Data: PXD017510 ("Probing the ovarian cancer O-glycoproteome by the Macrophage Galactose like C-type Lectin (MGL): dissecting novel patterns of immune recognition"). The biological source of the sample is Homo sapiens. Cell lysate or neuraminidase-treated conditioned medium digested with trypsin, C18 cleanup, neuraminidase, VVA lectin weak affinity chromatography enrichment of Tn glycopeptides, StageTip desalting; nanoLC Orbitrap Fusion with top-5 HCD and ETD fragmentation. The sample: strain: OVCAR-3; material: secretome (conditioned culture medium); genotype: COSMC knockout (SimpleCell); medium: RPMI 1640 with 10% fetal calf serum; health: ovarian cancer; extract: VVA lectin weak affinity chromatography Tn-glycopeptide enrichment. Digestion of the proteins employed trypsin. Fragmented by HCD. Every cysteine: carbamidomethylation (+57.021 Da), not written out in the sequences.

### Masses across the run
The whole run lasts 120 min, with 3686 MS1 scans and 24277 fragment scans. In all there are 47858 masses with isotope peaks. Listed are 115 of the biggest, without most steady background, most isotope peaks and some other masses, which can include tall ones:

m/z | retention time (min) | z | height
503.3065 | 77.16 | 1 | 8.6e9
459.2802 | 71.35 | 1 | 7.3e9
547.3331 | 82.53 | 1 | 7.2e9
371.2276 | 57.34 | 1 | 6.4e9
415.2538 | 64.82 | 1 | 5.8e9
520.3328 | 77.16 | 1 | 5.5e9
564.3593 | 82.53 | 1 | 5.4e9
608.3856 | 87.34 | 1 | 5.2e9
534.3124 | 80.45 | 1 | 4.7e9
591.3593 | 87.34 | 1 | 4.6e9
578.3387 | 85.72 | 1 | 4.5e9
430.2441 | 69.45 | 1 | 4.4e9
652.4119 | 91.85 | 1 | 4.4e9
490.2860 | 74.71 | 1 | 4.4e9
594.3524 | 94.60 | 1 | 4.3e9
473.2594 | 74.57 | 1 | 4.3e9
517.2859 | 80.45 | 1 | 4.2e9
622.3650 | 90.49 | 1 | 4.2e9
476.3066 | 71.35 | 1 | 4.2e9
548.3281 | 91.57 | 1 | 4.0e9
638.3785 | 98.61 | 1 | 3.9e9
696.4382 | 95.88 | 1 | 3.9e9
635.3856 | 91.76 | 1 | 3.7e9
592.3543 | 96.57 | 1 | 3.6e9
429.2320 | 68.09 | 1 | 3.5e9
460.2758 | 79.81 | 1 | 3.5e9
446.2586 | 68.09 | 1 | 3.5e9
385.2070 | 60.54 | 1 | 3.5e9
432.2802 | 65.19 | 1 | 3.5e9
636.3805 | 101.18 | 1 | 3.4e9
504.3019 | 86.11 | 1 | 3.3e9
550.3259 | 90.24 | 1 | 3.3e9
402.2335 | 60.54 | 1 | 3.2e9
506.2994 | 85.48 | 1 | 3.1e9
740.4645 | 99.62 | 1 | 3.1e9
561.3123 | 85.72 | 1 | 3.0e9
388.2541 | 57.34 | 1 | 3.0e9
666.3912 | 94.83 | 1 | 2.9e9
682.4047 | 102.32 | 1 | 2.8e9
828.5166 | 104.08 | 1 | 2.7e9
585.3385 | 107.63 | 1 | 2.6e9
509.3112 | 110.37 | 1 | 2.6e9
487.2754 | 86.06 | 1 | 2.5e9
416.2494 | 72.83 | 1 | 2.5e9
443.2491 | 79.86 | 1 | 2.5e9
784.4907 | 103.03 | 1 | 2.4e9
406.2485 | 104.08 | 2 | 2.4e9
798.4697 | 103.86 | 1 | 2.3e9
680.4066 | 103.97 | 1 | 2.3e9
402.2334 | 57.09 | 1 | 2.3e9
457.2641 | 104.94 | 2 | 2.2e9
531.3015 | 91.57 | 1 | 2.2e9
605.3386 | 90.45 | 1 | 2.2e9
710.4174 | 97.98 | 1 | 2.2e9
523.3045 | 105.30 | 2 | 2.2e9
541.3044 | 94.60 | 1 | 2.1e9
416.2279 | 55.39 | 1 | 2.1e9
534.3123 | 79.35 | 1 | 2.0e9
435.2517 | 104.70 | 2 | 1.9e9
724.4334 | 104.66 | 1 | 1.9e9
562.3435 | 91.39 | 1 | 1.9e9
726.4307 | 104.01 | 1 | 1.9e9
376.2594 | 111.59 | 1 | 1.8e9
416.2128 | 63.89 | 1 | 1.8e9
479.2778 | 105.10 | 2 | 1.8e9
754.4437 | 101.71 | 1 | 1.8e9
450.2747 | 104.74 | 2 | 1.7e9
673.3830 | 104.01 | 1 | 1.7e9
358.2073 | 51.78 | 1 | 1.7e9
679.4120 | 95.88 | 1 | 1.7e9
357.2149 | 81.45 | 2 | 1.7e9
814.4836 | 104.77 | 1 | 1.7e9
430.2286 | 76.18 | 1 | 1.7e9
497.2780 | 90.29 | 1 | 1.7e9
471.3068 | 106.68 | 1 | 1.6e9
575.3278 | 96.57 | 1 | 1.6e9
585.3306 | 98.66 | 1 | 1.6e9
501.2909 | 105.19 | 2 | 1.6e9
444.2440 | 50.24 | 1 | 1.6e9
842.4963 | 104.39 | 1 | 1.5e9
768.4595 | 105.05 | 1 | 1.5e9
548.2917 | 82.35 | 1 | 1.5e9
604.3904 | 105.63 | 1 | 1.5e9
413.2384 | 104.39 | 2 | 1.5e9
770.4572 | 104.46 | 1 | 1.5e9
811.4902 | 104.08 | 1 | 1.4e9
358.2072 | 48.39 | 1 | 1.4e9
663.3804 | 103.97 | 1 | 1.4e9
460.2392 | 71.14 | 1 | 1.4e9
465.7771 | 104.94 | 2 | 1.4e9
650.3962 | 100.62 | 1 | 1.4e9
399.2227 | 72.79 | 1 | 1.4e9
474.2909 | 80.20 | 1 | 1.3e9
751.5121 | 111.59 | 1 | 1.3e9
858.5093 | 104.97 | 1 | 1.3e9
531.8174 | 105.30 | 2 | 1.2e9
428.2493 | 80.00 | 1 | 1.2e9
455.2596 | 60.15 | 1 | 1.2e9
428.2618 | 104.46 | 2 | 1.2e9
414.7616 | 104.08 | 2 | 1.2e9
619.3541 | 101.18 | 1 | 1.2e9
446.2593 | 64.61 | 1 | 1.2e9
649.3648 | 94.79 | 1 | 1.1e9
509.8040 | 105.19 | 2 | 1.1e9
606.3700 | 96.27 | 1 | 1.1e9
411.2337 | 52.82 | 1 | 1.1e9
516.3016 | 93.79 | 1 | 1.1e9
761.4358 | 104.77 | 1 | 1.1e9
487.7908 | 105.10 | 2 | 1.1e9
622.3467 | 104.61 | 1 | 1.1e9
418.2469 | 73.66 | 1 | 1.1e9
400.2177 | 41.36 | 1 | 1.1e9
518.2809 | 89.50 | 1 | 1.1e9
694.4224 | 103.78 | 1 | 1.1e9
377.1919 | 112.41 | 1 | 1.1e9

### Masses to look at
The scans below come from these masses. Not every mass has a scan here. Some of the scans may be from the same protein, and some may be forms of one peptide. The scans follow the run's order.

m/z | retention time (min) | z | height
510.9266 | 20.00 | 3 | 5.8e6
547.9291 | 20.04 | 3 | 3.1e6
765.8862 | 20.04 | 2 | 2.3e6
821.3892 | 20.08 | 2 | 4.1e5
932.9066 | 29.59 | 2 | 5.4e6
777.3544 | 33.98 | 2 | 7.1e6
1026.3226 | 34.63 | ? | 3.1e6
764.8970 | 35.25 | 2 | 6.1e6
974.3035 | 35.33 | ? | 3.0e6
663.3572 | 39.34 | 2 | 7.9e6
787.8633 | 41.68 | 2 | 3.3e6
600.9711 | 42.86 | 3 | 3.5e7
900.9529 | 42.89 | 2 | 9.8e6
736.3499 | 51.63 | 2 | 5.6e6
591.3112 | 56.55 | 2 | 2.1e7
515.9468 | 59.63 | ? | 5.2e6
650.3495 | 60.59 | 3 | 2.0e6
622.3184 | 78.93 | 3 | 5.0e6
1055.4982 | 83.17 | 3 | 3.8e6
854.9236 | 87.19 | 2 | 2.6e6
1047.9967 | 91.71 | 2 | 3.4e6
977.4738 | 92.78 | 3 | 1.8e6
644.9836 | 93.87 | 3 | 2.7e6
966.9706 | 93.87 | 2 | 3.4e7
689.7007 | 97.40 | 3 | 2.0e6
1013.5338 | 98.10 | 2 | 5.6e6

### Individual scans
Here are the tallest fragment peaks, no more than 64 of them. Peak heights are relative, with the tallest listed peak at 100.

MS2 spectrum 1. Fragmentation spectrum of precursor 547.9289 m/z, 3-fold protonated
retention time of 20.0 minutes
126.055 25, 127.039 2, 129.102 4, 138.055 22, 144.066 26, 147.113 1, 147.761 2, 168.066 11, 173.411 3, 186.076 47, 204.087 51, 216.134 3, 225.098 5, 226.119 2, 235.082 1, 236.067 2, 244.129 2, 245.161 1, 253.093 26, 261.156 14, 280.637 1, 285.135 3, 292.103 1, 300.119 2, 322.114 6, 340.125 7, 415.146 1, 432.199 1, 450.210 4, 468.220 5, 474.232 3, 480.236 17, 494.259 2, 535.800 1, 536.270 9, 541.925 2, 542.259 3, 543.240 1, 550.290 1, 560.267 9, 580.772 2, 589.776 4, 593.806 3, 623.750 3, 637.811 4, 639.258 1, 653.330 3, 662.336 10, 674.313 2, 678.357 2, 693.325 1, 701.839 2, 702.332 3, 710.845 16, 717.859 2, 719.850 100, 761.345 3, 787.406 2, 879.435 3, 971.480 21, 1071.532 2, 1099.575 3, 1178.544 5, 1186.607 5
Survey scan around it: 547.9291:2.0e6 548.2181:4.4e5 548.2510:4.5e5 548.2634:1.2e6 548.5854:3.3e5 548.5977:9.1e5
Peak labels: y1+ +K = 147.11; y2+ +N = 261.16; y5+ +PSD = 560.27; y5++ = 280.64; y6+ +N = 674.31; y7+ +S = 761.35; y9+ +PI = 971.48; y10+ +K = 1099.58; y10++ = 550.29; y11+ +S = 1186.61; y11++ = 593.81; y12++ +H = 662.34; b2+ +DH = 253.09; b3+ +S = 340.13; b4+ +K = 468.22; b6+ +PI = 678.36; b8+ +SN = 879.44; b11+ +PSD = 1178.54; b11++ = 589.78; y1-H2O+ = 129.10; y2-NH3+ = 244.13; y5-H2O+ = 542.26; y5-NH3+ = 543.24; y12-H2O++ = 653.33; b2-H2O+ = 235.08; b3-H2O+ = 322.11; b4-H2O+ = 450.21; b9-NH3++ = 480.24; b11-H2O++ = 580.77; a2+ = 225.10; ox HexNAc fragment = 138.06; ox HexNAc fragment = 144.07; ox HexNAc-2H2O = 168.07; ox HexNAc-H2O = 186.08; ox HexNAc = 204.09; Y0++ = 719.85; internal SK = 216.13; internal PSD = 300.12
Hits:
  DHSKPISNPSDNK, carrying O-linked sugar of composition HexNAc1 (+203.079 Da) at an undetermined site	90%
Protein: Trans-Golgi network integral membrane protein 2 (TGOLN2, O43493)

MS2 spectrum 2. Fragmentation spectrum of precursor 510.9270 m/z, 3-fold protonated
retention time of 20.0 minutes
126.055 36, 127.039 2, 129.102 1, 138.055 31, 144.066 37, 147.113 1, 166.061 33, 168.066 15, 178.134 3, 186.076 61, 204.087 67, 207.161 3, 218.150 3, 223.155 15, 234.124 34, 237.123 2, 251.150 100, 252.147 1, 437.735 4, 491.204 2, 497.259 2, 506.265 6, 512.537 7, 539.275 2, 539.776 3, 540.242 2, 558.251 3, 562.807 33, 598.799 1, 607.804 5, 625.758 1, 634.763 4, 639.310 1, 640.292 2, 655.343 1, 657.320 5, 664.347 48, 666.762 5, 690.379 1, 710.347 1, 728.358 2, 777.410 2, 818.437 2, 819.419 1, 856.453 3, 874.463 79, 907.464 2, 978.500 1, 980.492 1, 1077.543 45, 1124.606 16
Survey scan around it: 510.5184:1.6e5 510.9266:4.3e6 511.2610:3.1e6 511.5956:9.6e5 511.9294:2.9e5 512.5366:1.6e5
Peak labels: y1+ +K = 147.11; y2+ +A = 218.15; y7+ = 690.38; y8+ +S = 777.41; y9+ +P = 874.46; y9++ = 437.74; y10++ +H = 506.27; b2+ +IH = 251.15; b9+ = 907.46; b10+ +A = 978.50; y1-H2O+ = 129.10; y9-H2O+ = 856.45; y10-H2O++ = 497.26; a2+ = 223.16; ox HexNAc fragment = 138.06; ox HexNAc fragment = 144.07; ox HexNAc-2H2O = 168.07; ox HexNAc-H2O = 186.08; ox HexNAc = 204.09; Y0++ = 562.81; Y1++ = 664.35; Y0+ = 1124.61; internal PSSNTA = 558.25
Hits:
  IHPSSNTAVAK with O-linked sugar of composition HexNAc2 (+406.159 Da) (unlocalised)	90%
Protein: Mucin-16 (MUC16, Q8WXI7)

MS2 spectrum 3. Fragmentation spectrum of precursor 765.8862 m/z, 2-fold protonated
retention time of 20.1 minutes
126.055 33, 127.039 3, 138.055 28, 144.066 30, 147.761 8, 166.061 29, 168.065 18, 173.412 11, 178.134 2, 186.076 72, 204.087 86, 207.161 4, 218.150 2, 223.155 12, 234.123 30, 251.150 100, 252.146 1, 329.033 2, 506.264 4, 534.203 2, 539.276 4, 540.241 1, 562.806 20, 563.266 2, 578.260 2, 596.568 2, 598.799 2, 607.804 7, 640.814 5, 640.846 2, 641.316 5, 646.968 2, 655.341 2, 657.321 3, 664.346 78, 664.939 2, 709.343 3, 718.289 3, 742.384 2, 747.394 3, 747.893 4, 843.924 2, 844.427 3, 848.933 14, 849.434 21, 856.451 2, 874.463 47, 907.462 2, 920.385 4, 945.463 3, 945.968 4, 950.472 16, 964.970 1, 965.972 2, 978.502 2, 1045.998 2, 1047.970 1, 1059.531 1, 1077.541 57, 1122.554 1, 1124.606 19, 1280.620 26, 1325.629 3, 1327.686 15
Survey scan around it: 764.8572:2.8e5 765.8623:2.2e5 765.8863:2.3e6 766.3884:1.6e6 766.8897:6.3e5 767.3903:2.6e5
Peak labels: y2+ +AK = 218.15; y9+ = 874.46; y10++ +H = 506.26; b2+ +IH = 251.15; b9+ = 907.46; b10+ +A = 978.50; y9-H2O+ = 856.45; a2+ = 223.16; ox HexNAc fragment = 138.06; ox HexNAc fragment = 144.07; ox HexNAc-2H2O = 168.07; ox HexNAc-H2O = 186.08; ox HexNAc = 204.09; Y0++ = 562.81; Y1++ = 664.35; Y0+ = 1124.61; Y1+ = 1327.69
Hits:
  IHPSSNTAVAK, carrying O-linked sugar of composition HexNAc2 (+406.159 Da) at an undetermined site	90%
Protein: Mucin-16 (MUC16, Q8WXI7)

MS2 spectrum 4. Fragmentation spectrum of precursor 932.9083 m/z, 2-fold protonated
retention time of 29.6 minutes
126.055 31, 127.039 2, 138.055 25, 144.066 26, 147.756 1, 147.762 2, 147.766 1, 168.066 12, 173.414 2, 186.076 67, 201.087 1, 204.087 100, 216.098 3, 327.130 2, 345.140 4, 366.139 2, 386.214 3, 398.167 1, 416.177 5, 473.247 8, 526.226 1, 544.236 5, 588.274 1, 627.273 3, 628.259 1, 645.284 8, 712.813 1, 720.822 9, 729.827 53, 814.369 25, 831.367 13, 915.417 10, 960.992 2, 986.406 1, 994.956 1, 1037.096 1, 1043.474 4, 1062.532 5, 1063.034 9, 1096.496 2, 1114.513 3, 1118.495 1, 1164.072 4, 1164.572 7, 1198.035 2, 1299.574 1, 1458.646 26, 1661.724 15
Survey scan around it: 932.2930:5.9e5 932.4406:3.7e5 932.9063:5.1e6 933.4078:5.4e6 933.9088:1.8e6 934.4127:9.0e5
Peak labels: b3+ +SGA = 216.10; b4+ +E = 345.14; b5+ +A = 416.18; b6+ +Q = 544.24; b7+ +T = 645.28; b10+ +PED = 986.41; b4-H2O+ = 327.13; b5-H2O+ = 398.17; b6-H2O+ = 526.23; b7-H2O+ = 627.27; b7-NH3+ = 628.26
Hits:
  SGAEAQTPEDS(+203.08)PN(+203.08)R	35%
Protein: Trans-Golgi network integral membrane protein 2 (TGOLN2, O43493), if the peptide is right

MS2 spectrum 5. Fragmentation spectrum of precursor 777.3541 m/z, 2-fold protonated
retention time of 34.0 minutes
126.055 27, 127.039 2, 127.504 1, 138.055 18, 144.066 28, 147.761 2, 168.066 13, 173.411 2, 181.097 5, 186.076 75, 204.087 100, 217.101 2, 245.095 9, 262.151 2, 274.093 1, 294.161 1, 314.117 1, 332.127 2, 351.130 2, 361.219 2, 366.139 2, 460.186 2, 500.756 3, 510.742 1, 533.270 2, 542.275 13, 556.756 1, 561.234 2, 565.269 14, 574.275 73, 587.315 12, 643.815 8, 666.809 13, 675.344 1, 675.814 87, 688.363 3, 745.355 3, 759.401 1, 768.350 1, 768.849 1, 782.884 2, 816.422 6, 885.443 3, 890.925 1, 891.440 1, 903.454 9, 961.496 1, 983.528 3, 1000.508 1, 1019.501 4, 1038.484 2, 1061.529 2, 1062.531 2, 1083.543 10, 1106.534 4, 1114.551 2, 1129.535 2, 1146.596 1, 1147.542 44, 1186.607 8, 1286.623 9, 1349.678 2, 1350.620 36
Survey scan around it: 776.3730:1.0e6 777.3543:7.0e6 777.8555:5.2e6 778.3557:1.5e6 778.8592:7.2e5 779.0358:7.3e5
Peak labels: y2+ +SR = 262.15; y3+ +V = 361.22; y5+ +PE = 587.32; y5++ = 294.16; y6+ +T(+203.08) = 891.44; y8+ +GA = 1019.50; b2+ +M(+15.99)P = 245.10; b2-CH4SO+ = 181.10; a2+ = 217.10; precursor-CH4SO++ = 745.36; precursor-H2O++ = 768.35; precursor-H2O++ isotope = 768.85
Hits:
  M(+15.99)PS(+203.08)GAT(+203.08)PEVSR	35%
Protein: Mucin-16 (MUC16, Q8WXI7), if the peptide is right

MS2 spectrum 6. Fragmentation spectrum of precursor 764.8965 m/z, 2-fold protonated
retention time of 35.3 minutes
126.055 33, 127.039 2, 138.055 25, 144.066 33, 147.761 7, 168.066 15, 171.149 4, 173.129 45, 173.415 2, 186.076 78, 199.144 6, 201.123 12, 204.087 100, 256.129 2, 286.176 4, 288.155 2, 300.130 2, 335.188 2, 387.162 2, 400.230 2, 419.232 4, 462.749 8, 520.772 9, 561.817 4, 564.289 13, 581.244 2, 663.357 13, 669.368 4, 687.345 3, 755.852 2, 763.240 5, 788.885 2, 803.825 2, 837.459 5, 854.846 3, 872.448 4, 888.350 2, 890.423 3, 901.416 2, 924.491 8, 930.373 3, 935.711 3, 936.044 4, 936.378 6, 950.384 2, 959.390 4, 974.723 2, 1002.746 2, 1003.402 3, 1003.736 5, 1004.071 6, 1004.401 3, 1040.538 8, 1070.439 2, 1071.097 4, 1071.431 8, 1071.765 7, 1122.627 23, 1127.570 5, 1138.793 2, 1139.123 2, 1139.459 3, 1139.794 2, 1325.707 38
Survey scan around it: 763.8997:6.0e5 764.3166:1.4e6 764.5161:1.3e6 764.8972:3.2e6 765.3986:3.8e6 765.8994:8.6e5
Peak labels: none
Hits: no confident match

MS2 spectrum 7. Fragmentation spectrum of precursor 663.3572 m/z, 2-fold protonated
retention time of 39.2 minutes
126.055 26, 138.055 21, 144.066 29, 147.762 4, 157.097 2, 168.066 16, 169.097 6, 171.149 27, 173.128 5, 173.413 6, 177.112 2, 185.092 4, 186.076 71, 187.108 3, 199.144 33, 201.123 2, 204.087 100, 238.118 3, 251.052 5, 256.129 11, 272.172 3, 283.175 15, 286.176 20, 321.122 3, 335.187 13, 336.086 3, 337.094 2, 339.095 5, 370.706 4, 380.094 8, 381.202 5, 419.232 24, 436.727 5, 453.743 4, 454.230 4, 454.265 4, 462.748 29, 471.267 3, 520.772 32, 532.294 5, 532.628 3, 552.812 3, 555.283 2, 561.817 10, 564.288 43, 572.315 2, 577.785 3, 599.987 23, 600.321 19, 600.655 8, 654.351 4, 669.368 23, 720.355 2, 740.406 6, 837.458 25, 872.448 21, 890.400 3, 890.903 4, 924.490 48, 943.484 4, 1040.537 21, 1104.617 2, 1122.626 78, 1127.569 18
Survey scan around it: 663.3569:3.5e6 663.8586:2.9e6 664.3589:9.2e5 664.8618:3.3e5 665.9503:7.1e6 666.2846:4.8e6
Peak labels: y2+ +PR = 272.17; y4+ +AQ = 471.27; y5+ +T = 572.32; y6+ +P = 669.37; y6++ = 335.19; y7+ +A = 740.41; y7++ = 370.71; y8+ +P = 837.46; y8++ = 419.23; y9+ +S = 924.49; y9++ = 462.75; b2+ +VV = 199.14; b3+ +S = 286.18; b5+ +PA = 454.27; y5-NH3+ = 555.28; y9-H2O++ = 453.74; y9-NH3++ = 454.23; a2+ = 171.15; ox HexNAc fragment = 138.06; ox HexNAc fragment = 144.07; ox HexNAc-2H2O = 168.07; ox HexNAc-H2O = 186.08; ox HexNAc = 204.09; Y0++ = 561.82; Y0+ = 1122.63; internal SP-CO = 157.10; internal PA = 169.10; internal SP = 185.09; internal VS = 187.11; internal SPA-H2O = 238.12; internal SPA = 256.13
Hits:
  VVSPAPTAQPR and O-linked sugar of composition HexNAc1 (+203.079 Da), position not fixed by the fragments	90%
Protein: Papilin (PAPLN, O95428)

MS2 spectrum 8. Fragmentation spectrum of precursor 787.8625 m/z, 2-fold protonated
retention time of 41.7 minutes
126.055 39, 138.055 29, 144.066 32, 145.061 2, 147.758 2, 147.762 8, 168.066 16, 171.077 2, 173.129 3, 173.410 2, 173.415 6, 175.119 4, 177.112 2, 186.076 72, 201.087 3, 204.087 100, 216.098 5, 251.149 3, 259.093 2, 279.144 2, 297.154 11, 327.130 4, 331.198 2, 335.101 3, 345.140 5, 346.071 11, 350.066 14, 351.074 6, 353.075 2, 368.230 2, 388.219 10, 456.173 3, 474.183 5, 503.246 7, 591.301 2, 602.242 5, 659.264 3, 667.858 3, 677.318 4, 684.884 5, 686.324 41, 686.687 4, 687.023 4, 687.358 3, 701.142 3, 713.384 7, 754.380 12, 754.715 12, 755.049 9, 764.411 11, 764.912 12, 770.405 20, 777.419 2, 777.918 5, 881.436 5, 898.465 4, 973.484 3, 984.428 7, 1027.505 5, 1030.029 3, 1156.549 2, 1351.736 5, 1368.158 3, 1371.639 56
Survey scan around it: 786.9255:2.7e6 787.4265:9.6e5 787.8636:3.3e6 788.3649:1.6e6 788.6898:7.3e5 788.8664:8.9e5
Peak labels: none
Hits: no reliable match

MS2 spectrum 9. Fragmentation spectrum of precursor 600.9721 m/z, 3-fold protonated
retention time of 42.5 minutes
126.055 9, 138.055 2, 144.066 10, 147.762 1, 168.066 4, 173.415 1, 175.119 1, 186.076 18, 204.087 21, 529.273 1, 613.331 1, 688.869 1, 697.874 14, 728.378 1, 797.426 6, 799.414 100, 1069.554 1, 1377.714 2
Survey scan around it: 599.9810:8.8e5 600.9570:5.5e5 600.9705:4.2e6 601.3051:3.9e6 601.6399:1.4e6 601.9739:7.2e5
Peak labels: none
Hits: unassigned

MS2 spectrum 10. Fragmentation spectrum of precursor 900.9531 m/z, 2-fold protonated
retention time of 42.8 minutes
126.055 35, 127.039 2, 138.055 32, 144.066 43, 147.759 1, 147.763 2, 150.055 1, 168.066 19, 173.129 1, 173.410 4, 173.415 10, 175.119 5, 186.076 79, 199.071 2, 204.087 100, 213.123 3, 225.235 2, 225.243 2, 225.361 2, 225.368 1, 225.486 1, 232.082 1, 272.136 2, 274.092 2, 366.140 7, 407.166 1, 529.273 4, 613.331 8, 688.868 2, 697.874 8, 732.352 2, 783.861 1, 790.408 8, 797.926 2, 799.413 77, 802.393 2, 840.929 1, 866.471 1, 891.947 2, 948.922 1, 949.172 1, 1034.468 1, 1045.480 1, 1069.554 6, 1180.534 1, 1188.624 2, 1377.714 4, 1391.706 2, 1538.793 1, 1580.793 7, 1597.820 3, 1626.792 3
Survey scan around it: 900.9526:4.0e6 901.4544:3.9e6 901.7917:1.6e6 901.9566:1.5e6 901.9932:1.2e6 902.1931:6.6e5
Peak labels: y1+ +R = 175.12; y5+ = 802.39; y8+ +PLG = 1069.55; y9++ +R = 613.33; b5+ = 732.35; b12+ = 1626.79; precursor-H2O++ = 891.95
Hits:
  AAT(+203.08)ERPLGPPT(+203.08)ER	40%
Protein: Nidogen-1 (NID1, P14543), if the peptide is right

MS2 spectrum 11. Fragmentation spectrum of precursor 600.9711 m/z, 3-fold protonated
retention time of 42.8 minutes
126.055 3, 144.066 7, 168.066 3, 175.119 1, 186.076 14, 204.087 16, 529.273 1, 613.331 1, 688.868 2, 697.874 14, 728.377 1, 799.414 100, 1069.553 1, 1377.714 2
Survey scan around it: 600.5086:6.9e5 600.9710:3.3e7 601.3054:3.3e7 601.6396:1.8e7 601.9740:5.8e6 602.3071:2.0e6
Peak labels: none
Hits: unidentified

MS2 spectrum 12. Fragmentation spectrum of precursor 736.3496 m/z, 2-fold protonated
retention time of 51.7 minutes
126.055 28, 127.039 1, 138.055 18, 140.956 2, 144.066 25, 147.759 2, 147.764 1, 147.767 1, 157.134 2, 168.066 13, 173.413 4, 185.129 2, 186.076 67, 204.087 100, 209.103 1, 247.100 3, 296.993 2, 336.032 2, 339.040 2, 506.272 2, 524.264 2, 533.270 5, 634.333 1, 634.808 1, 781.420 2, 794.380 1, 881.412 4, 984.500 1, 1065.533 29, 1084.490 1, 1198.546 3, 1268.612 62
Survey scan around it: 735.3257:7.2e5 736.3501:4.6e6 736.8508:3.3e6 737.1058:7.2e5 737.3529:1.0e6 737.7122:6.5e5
Peak labels: none
Hits: not identified

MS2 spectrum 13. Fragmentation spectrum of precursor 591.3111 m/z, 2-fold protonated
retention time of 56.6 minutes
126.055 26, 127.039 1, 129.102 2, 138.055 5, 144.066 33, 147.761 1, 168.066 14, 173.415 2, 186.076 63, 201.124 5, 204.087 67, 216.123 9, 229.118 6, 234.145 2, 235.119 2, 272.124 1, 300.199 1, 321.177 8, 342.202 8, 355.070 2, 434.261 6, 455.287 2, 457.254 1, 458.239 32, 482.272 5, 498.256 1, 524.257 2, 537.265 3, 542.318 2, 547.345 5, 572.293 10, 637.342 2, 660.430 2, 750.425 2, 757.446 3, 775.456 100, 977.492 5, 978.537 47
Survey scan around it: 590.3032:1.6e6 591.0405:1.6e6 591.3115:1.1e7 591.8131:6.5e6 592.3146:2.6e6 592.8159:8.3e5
Peak labels: none
Hits: no peptide assigned

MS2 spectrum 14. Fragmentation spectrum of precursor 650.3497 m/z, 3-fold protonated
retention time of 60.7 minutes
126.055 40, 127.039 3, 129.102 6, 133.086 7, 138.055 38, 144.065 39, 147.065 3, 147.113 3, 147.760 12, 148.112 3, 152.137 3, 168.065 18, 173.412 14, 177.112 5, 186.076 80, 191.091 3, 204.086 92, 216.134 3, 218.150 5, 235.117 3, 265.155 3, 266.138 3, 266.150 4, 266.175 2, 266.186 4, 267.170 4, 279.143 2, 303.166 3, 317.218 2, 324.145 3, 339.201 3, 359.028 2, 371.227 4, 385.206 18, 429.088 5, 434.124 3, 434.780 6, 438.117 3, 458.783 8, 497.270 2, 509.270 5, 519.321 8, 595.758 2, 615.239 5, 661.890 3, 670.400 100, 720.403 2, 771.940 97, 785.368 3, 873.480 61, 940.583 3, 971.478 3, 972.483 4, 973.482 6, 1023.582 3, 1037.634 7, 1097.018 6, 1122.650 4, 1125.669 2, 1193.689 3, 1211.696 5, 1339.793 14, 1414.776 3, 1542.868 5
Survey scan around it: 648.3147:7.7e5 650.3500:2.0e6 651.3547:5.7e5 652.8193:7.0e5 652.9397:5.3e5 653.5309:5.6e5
Peak labels: y1+ +K = 147.11; y2+ +A = 218.15; y3+ +V = 317.22; y10+ = 940.58; y11+ +P = 1037.63; y11++ = 519.32; y13+ +SS = 1211.70; b2+ +KS = 216.13; b3+ +S = 303.17; b5+ +PP = 497.27; b11+ = 1023.58; b12+ +V = 1122.65; b13+ +A = 1193.69; y1-H2O+ = 129.10; ox HexNAc fragment = 138.06; ox HexNAc fragment = 144.07; ox HexNAc-2H2O = 168.07; ox HexNAc-H2O = 186.08; ox HexNAc = 204.09; Y0++ = 670.40; Y1++ = 771.94; Y0+ = 1339.79; Y1+ = 1542.87; internal PPA = 266.15
Hits:
  KSSPPALSAALVAK with O-linked sugar of composition HexNAc3 (+609.238 Da) (unlocalised)	90%
Protein: UPF0606 protein KIAA1549L (KIAA1549L, Q6ZVL6)

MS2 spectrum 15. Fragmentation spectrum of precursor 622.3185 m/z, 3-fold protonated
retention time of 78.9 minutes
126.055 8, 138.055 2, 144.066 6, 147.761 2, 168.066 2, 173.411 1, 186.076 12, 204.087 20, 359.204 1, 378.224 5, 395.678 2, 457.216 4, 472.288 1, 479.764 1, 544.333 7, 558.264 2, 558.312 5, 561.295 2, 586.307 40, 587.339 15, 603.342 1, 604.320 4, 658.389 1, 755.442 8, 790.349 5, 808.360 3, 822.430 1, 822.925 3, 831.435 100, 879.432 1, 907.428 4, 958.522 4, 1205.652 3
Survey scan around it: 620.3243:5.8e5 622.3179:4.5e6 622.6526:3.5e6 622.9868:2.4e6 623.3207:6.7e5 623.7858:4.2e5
Peak labels: y3+ +SPR = 359.20; y4+ +L = 472.29; y7+ +PS(+203.08)V = 958.52; y7++ = 479.76; b5+ = 457.22; b6+ +T = 558.26; b8+ +YS = 808.36; b9+ +V = 907.43; b8-H2O+ = 790.35; b8-H2O++ = 395.68; a9+ = 879.43
Hits:
  RGGADTYSVPS(+203.08)VLSPR	25%
Protein: Nidogen-1 (NID1, P14543), if the peptide is right

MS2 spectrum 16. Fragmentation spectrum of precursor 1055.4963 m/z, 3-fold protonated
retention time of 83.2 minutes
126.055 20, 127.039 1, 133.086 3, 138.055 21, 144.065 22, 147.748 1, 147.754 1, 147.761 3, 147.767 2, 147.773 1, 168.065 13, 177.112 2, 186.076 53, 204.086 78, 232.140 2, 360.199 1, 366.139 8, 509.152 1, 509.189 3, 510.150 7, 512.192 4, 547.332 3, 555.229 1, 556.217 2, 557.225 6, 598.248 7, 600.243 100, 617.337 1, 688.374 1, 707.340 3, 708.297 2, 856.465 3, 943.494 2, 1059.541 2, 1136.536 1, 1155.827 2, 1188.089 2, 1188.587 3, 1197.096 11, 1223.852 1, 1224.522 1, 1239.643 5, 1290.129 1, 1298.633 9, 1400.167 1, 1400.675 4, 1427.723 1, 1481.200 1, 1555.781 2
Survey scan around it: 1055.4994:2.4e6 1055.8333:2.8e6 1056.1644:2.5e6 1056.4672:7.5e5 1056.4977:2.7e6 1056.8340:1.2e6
Peak labels: y2+ +GR = 232.14; y3+ +Q = 360.20; y6+ +GTV = 617.34; y7+ +A = 688.37; y9+ +PA = 856.47; y10+ +S = 943.49; y13+ +PAQ = 1239.64; y15+ +ST = 1427.72; y16+ +Q = 1555.78; b6-NH3+ = 708.30; b10-H2O+ = 1136.54; ox HexNAc fragment = 138.06; ox HexNAc fragment = 144.07; ox HexNAc-2H2O = 168.07; ox HexNAc-H2O = 186.08; ox HexNAc = 204.09; ox HexHexNAc = 366.14; Y0++ = 1197.10; Y1++ = 1298.63
Hits:
  QSAFQYLQSTPAQSPAAGTVQGR with O-linked sugar of composition HexNAc3Hex1 (+771.291 Da); the site is not settled	90%
Protein: Cartilage intermediate layer protein 1 (CILP, O75339)

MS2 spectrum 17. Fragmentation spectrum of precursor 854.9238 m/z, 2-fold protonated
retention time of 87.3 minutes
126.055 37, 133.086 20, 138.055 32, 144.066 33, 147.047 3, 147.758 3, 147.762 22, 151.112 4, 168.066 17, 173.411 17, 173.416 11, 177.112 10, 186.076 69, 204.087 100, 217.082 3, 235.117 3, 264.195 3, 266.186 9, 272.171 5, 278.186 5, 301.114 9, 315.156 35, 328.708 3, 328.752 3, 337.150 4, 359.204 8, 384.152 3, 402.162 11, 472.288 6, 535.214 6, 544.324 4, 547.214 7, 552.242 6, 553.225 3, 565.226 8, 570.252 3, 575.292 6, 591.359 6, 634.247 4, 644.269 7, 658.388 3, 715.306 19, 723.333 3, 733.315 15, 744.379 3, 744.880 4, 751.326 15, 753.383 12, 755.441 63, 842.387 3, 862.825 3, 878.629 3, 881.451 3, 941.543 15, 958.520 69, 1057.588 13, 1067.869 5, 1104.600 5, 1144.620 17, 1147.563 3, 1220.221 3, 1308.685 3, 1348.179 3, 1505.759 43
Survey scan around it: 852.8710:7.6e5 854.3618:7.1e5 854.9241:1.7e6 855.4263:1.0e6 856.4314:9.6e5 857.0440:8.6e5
Peak labels: y2+ +PR = 272.17; y3+ +S = 359.20; y4+ +L = 472.29; y6+ +SV = 658.39; y7+ +P = 755.44; y9+ +SV = 941.54; y10+ +Y = 1104.60; b4+ = 301.11; b5+ +T = 402.16; b6+ +Y = 565.23; b8+ +SV = 751.33; b12+ = 1147.56; b5-H2O+ = 384.15; b6-H2O+ = 547.21; b7-H2O+ = 634.25; b8-H2O+ = 733.32; a8+ = 723.33; ox HexNAc fragment = 138.06; ox HexNAc fragment = 144.07; ox HexNAc-2H2O = 168.07; ox HexNAc-H2O = 186.08; ox HexNAc = 204.09; Y0++ = 753.38; Y0+ = 1505.76; internal DT = 217.08
Hits:
  GGADTYSVPSVLSPR + O-linked sugar of composition HexNAc1 (+203.079 Da) (site open)	90%
Protein: Nidogen-1 (NID1, P14543)

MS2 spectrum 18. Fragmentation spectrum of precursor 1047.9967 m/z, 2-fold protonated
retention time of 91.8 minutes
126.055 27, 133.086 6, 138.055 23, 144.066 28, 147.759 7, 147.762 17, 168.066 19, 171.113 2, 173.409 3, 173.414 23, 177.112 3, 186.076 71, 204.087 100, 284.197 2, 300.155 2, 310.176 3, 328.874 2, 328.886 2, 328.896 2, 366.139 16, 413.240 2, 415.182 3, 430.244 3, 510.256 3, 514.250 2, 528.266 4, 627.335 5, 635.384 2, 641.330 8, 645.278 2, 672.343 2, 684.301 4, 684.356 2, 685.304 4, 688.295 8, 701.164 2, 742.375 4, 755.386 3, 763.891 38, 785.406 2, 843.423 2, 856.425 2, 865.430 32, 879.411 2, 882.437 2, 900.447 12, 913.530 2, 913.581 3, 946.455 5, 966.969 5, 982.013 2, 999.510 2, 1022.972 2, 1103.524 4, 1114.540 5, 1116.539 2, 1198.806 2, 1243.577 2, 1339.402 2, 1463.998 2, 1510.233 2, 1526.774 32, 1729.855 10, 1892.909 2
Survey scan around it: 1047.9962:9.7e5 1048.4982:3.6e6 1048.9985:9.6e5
Peak labels: y2+ +YK = 310.18; y5+ +PFS = 641.33; y6+ +T = 742.38; y7+ +T = 843.42; y8+ +G = 900.45; y9+ +V = 999.51; y10+ +D = 1114.54; y11+ +E = 1243.58; b2+ +LG = 171.11; b3+ +L = 284.20; b4+ +E = 413.24; b5+ +D = 528.27; b6+ +V = 627.34; b7+ +G = 684.36; b8+ +T = 785.41; y8-H2O+ = 882.44; b5-H2O+ = 510.26; ox HexNAc fragment = 138.06; ox HexNAc fragment = 144.07; ox HexNAc-2H2O = 168.07; ox HexNAc-H2O = 186.08; ox HexNAc = 204.09; ox HexHexNAc = 366.14; Y0++ = 763.89; Y1++ = 865.43; Y0+ = 1526.77; Y1+ = 1729.86; internal GLE = 300.16; internal GLED = 415.18
Hits:
  LGLEDVGTTPFSYK with O-linked sugar of composition HexNAc2Hex1 (+568.212 Da); the site is not settled	90%
Protein: Nidogen-1 (NID1, P14543)

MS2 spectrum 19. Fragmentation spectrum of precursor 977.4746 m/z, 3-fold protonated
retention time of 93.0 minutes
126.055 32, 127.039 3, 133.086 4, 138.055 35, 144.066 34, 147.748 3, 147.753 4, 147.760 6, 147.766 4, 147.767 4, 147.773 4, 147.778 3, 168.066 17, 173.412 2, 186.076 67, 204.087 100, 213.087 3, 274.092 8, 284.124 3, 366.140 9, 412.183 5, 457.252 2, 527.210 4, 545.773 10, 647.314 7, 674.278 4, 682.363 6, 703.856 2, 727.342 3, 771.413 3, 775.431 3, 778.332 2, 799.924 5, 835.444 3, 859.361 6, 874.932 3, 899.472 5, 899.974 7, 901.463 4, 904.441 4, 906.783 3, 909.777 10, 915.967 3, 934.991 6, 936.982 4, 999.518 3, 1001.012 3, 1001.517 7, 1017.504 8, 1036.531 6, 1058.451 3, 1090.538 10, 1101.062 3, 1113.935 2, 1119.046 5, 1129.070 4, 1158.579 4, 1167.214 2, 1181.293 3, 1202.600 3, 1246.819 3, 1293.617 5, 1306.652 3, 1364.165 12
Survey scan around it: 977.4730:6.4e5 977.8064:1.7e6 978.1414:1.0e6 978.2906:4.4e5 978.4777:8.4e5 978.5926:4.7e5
Peak labels: y4+ = 457.25; y6+ +PQ = 682.36; y10+ = 1293.62; y10++ = 647.31; y11++ +I = 703.86; y16++ = 901.46; y17++ +A = 936.98; y19++ +GA = 1001.01; y20++ +A = 1036.53; y22++ +GQ = 1129.07; y23++ +F = 1202.60; y26+++ +AQD = 906.78; b2+ +DP = 213.09; b3+ +A = 284.12; b4+ +Q = 412.18; b5+ +D = 527.21; b6+ +F = 674.28; b8+ +GQ = 859.36; b11+ +AGA = 1058.45; y19++ isotope = 1001.52
Hits:
  DPAQDFGQAGAAGPLGAIPSS(+203.08)HPQPANR	20%
  DPAQDFGQAGAAGPLGAIPS(+203.08)SHPQPANR	15%
Protein: Papilin (PAPLN, O95428), if the peptide is right

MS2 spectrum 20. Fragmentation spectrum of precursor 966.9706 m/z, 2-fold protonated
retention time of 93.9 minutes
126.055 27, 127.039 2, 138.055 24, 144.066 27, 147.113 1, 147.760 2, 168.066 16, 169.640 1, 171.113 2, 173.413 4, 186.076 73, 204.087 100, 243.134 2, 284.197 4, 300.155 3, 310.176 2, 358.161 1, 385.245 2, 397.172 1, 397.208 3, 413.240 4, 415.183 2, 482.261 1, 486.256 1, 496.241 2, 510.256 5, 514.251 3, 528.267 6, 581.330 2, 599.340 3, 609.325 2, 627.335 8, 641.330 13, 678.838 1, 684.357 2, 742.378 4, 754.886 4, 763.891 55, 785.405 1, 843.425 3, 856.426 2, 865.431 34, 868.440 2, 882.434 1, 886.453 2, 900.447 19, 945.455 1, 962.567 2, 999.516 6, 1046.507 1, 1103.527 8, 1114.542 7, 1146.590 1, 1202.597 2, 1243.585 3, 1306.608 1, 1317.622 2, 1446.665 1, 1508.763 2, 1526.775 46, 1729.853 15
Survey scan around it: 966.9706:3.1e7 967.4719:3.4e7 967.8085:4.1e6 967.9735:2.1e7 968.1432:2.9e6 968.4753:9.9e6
Peak labels: y1+ +K = 147.11; y2+ +Y = 310.18; y3+ +S = 397.21; y5+ +PF = 641.33; y6+ +T = 742.38; y7+ +T = 843.43; y8+ +G = 900.45; y9+ +V = 999.52; y10+ +D = 1114.54; y11+ +E = 1243.59; y12++ +L = 678.84; b2+ +LG = 171.11; b3+ +L = 284.20; b4+ +E = 413.24; b5+ +D = 528.27; b6+ +V = 627.34; b7+ +G = 684.36; b8+ +T = 785.41; b9+ +T = 886.45; y8-H2O+ = 882.43; b5-H2O+ = 510.26; b6-H2O+ = 609.33; b9-H2O+ = 868.44; a4+ = 385.25; a6+ = 599.34; ox HexNAc fragment = 138.06; ox HexNAc fragment = 144.07; ox HexNAc-2H2O = 168.07; ox HexNAc-H2O = 186.08; ox HexNAc = 204.09; Y0++ = 763.89; Y1++ = 865.43; Y0+ = 1526.78; Y1+ = 1729.85; internal LE = 243.13; internal GLE = 300.16; internal LED = 358.16; internal GLED = 415.18
Hits:
  LGLEDVGTTPFSYK plus O-linked sugar of composition HexNAc2 (+406.159 Da), site not determined	90%
Protein: Nidogen-1 (NID1, P14543)

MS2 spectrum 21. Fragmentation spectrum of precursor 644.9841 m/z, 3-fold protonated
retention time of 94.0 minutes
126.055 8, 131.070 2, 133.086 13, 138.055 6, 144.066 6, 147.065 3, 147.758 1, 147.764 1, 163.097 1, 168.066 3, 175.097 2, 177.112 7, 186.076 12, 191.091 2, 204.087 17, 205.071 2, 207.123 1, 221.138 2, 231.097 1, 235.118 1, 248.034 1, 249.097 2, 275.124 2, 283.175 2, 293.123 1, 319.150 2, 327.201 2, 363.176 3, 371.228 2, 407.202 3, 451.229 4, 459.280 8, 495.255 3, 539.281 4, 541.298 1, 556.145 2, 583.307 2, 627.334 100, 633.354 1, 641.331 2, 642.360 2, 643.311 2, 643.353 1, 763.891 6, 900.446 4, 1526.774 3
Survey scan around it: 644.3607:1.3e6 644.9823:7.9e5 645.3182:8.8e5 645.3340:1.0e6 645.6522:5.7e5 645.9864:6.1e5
Peak labels: none
Hits: no confident match

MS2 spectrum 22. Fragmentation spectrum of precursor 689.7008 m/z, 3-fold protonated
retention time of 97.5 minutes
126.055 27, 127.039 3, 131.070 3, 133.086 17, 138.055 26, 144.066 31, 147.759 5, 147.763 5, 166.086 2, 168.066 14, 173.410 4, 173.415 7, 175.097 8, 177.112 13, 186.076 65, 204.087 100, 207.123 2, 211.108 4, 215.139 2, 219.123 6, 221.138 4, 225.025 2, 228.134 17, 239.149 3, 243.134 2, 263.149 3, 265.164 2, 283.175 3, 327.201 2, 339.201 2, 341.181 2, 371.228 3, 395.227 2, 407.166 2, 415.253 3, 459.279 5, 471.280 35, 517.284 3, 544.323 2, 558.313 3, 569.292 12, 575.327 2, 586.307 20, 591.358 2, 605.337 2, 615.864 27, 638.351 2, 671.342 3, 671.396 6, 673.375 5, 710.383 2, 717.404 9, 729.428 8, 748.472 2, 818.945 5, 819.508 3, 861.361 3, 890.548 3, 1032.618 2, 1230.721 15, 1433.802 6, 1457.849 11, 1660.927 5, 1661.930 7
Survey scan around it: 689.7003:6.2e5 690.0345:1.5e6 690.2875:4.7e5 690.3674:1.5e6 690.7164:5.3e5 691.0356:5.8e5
Peak labels: none
Hits: unidentified

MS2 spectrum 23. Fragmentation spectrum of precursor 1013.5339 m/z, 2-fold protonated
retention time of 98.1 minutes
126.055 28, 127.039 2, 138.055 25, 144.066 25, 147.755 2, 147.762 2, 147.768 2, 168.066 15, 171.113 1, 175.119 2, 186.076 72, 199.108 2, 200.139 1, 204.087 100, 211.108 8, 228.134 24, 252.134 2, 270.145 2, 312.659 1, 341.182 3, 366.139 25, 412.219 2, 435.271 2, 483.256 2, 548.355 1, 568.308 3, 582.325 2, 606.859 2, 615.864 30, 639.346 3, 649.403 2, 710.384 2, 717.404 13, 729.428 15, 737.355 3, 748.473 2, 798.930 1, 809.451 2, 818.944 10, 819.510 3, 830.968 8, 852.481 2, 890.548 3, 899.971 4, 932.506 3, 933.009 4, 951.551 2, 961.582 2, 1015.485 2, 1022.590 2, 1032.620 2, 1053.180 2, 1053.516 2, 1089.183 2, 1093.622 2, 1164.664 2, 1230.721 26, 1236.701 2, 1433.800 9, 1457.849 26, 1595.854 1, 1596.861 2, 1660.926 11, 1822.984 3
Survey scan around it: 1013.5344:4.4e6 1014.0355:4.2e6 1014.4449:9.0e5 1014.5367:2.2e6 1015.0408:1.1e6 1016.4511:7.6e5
Peak labels: y1+ +R = 175.12; y3+ +FL = 435.27; y4+ +L = 548.36; y5+ +T = 649.40; y6+ +V = 748.47; y7+ +A = 819.51; y8+ +A = 890.55; y9+ +A = 961.58; y10+ +A = 1032.62; y12+ +PT = 1230.72; y12++ = 615.86; b2+ +VQ = 228.13; b6+ = 568.31; b7+ +A = 639.35; b8+ +A = 710.38; b9+ +V = 809.45; y12-H2O++ = 606.86; b2-NH3+ = 211.11; a2+ = 200.14; ox HexNAc fragment = 138.06; ox HexNAc fragment = 144.07; ox HexNAc-2H2O = 168.07; ox HexNAc-H2O = 186.08; ox HexNAc = 204.09; ox HexHexNAc = 366.14; Y0++ = 729.43; Y1++ = 830.97; Y0+ = 1457.85; Y1+ = 1660.93; internal AV = 171.11; internal PT = 199.11; internal PTA-H2O = 252.13; internal PTA = 270.15; internal PTAA = 341.18; internal PTAAA = 412.22; internal PTAAAA = 483.26
Hits:
  VQPTAAAAVTLFLR, carrying O-linked sugar of composition HexNAc2Hex1 (+568.212 Da) at an undetermined site	90%
Protein: UPF0606 protein KIAA1549L (KIAA1549L, Q6ZVL6)

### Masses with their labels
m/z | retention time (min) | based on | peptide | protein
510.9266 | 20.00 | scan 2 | IHPSSNTAVAK with O-linked sugar of composition HexNAc2 (+406.159 Da); the site is not settled | MUC16
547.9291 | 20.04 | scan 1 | DHSKPISNPSDNK and O-linked sugar of composition HexNAc1 (+203.079 Da), position not fixed by the fragments | TGOLN2
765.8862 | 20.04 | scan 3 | IHPSSNTAVAK with O-linked sugar of composition HexNAc2 (+406.159 Da); the site is not settled | MUC16
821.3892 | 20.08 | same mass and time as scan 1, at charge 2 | DHSKPISNPSDNK with O-linked sugar of composition HexNAc1 (+203.079 Da); the site is not settled | TGOLN2
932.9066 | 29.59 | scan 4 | SGAEAQTPEDS(+203.08)PN(+203.08)R (only a guess) | TGOLN2, if the peptide is right
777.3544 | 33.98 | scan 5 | M(+15.99)PS(+203.08)GAT(+203.08)PEVSR (only a guess) | MUC16, if the peptide is right
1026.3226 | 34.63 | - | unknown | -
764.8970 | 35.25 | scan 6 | unknown | -
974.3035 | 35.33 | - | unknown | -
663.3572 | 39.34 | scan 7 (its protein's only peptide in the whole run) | VVSPAPTAQPR with O-linked sugar of composition HexNAc1 (+203.079 Da) (unlocalised) | PAPLN (rests on one peptide)
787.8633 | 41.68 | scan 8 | unknown | -
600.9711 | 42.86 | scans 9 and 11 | unknown | -
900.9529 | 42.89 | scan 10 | AAT(+203.08)ERPLGPPT(+203.08)ER (only a guess) | NID1, if the peptide is right
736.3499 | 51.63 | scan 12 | unknown | -
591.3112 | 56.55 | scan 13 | unknown | -
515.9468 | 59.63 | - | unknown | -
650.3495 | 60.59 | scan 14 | KSSPPALSAALVAK + O-linked sugar of composition HexNAc3 (+609.238 Da) (site open) | KIAA1549L
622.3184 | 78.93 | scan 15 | RGGADTYSVPS(+203.08)VLSPR (only a guess) | NID1, if the peptide is right
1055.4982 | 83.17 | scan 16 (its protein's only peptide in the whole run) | QSAFQYLQSTPAQSPAAGTVQGR and O-linked sugar of composition HexNAc3Hex1 (+771.291 Da), position not fixed by the fragments | CILP (rests on one peptide)
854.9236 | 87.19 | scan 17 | GGADTYSVPSVLSPR and O-linked sugar of composition HexNAc1 (+203.079 Da), position not fixed by the fragments | NID1
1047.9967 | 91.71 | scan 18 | LGLEDVGTTPFSYK with O-linked sugar of composition HexNAc2Hex1 (+568.212 Da) (unlocalised) | NID1
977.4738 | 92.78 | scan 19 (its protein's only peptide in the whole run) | DPAQDFGQAGAAGPLGAIPSS(+203.08)HPQPANR (only a guess) | PAPLN, if the peptide is right (rests on one peptide)
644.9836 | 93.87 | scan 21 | unknown | -
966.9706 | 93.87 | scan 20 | LGLEDVGTTPFSYK + O-linked sugar of composition HexNAc2 (+406.159 Da) (site open) | NID1
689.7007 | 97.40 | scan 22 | unknown | -
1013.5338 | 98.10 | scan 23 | VQPTAAAAVTLFLR plus O-linked sugar of composition HexNAc2Hex1 (+568.212 Da), site not determined | KIAA1549L

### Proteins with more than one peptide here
- Scans 14 and 23: 2 peptides of UPF0606 protein KIAA1549L (KIAA1549L, Q6ZVL6). These scans cover residues 635-662 of its 1849 residues.
- Scans 17, 18 and 20: 2 peptides of Nidogen-1 (NID1, P14543). These scans cover residues 303-316 and 321-335 of its 1247 residues. Scans 10 and 15 may belong here too.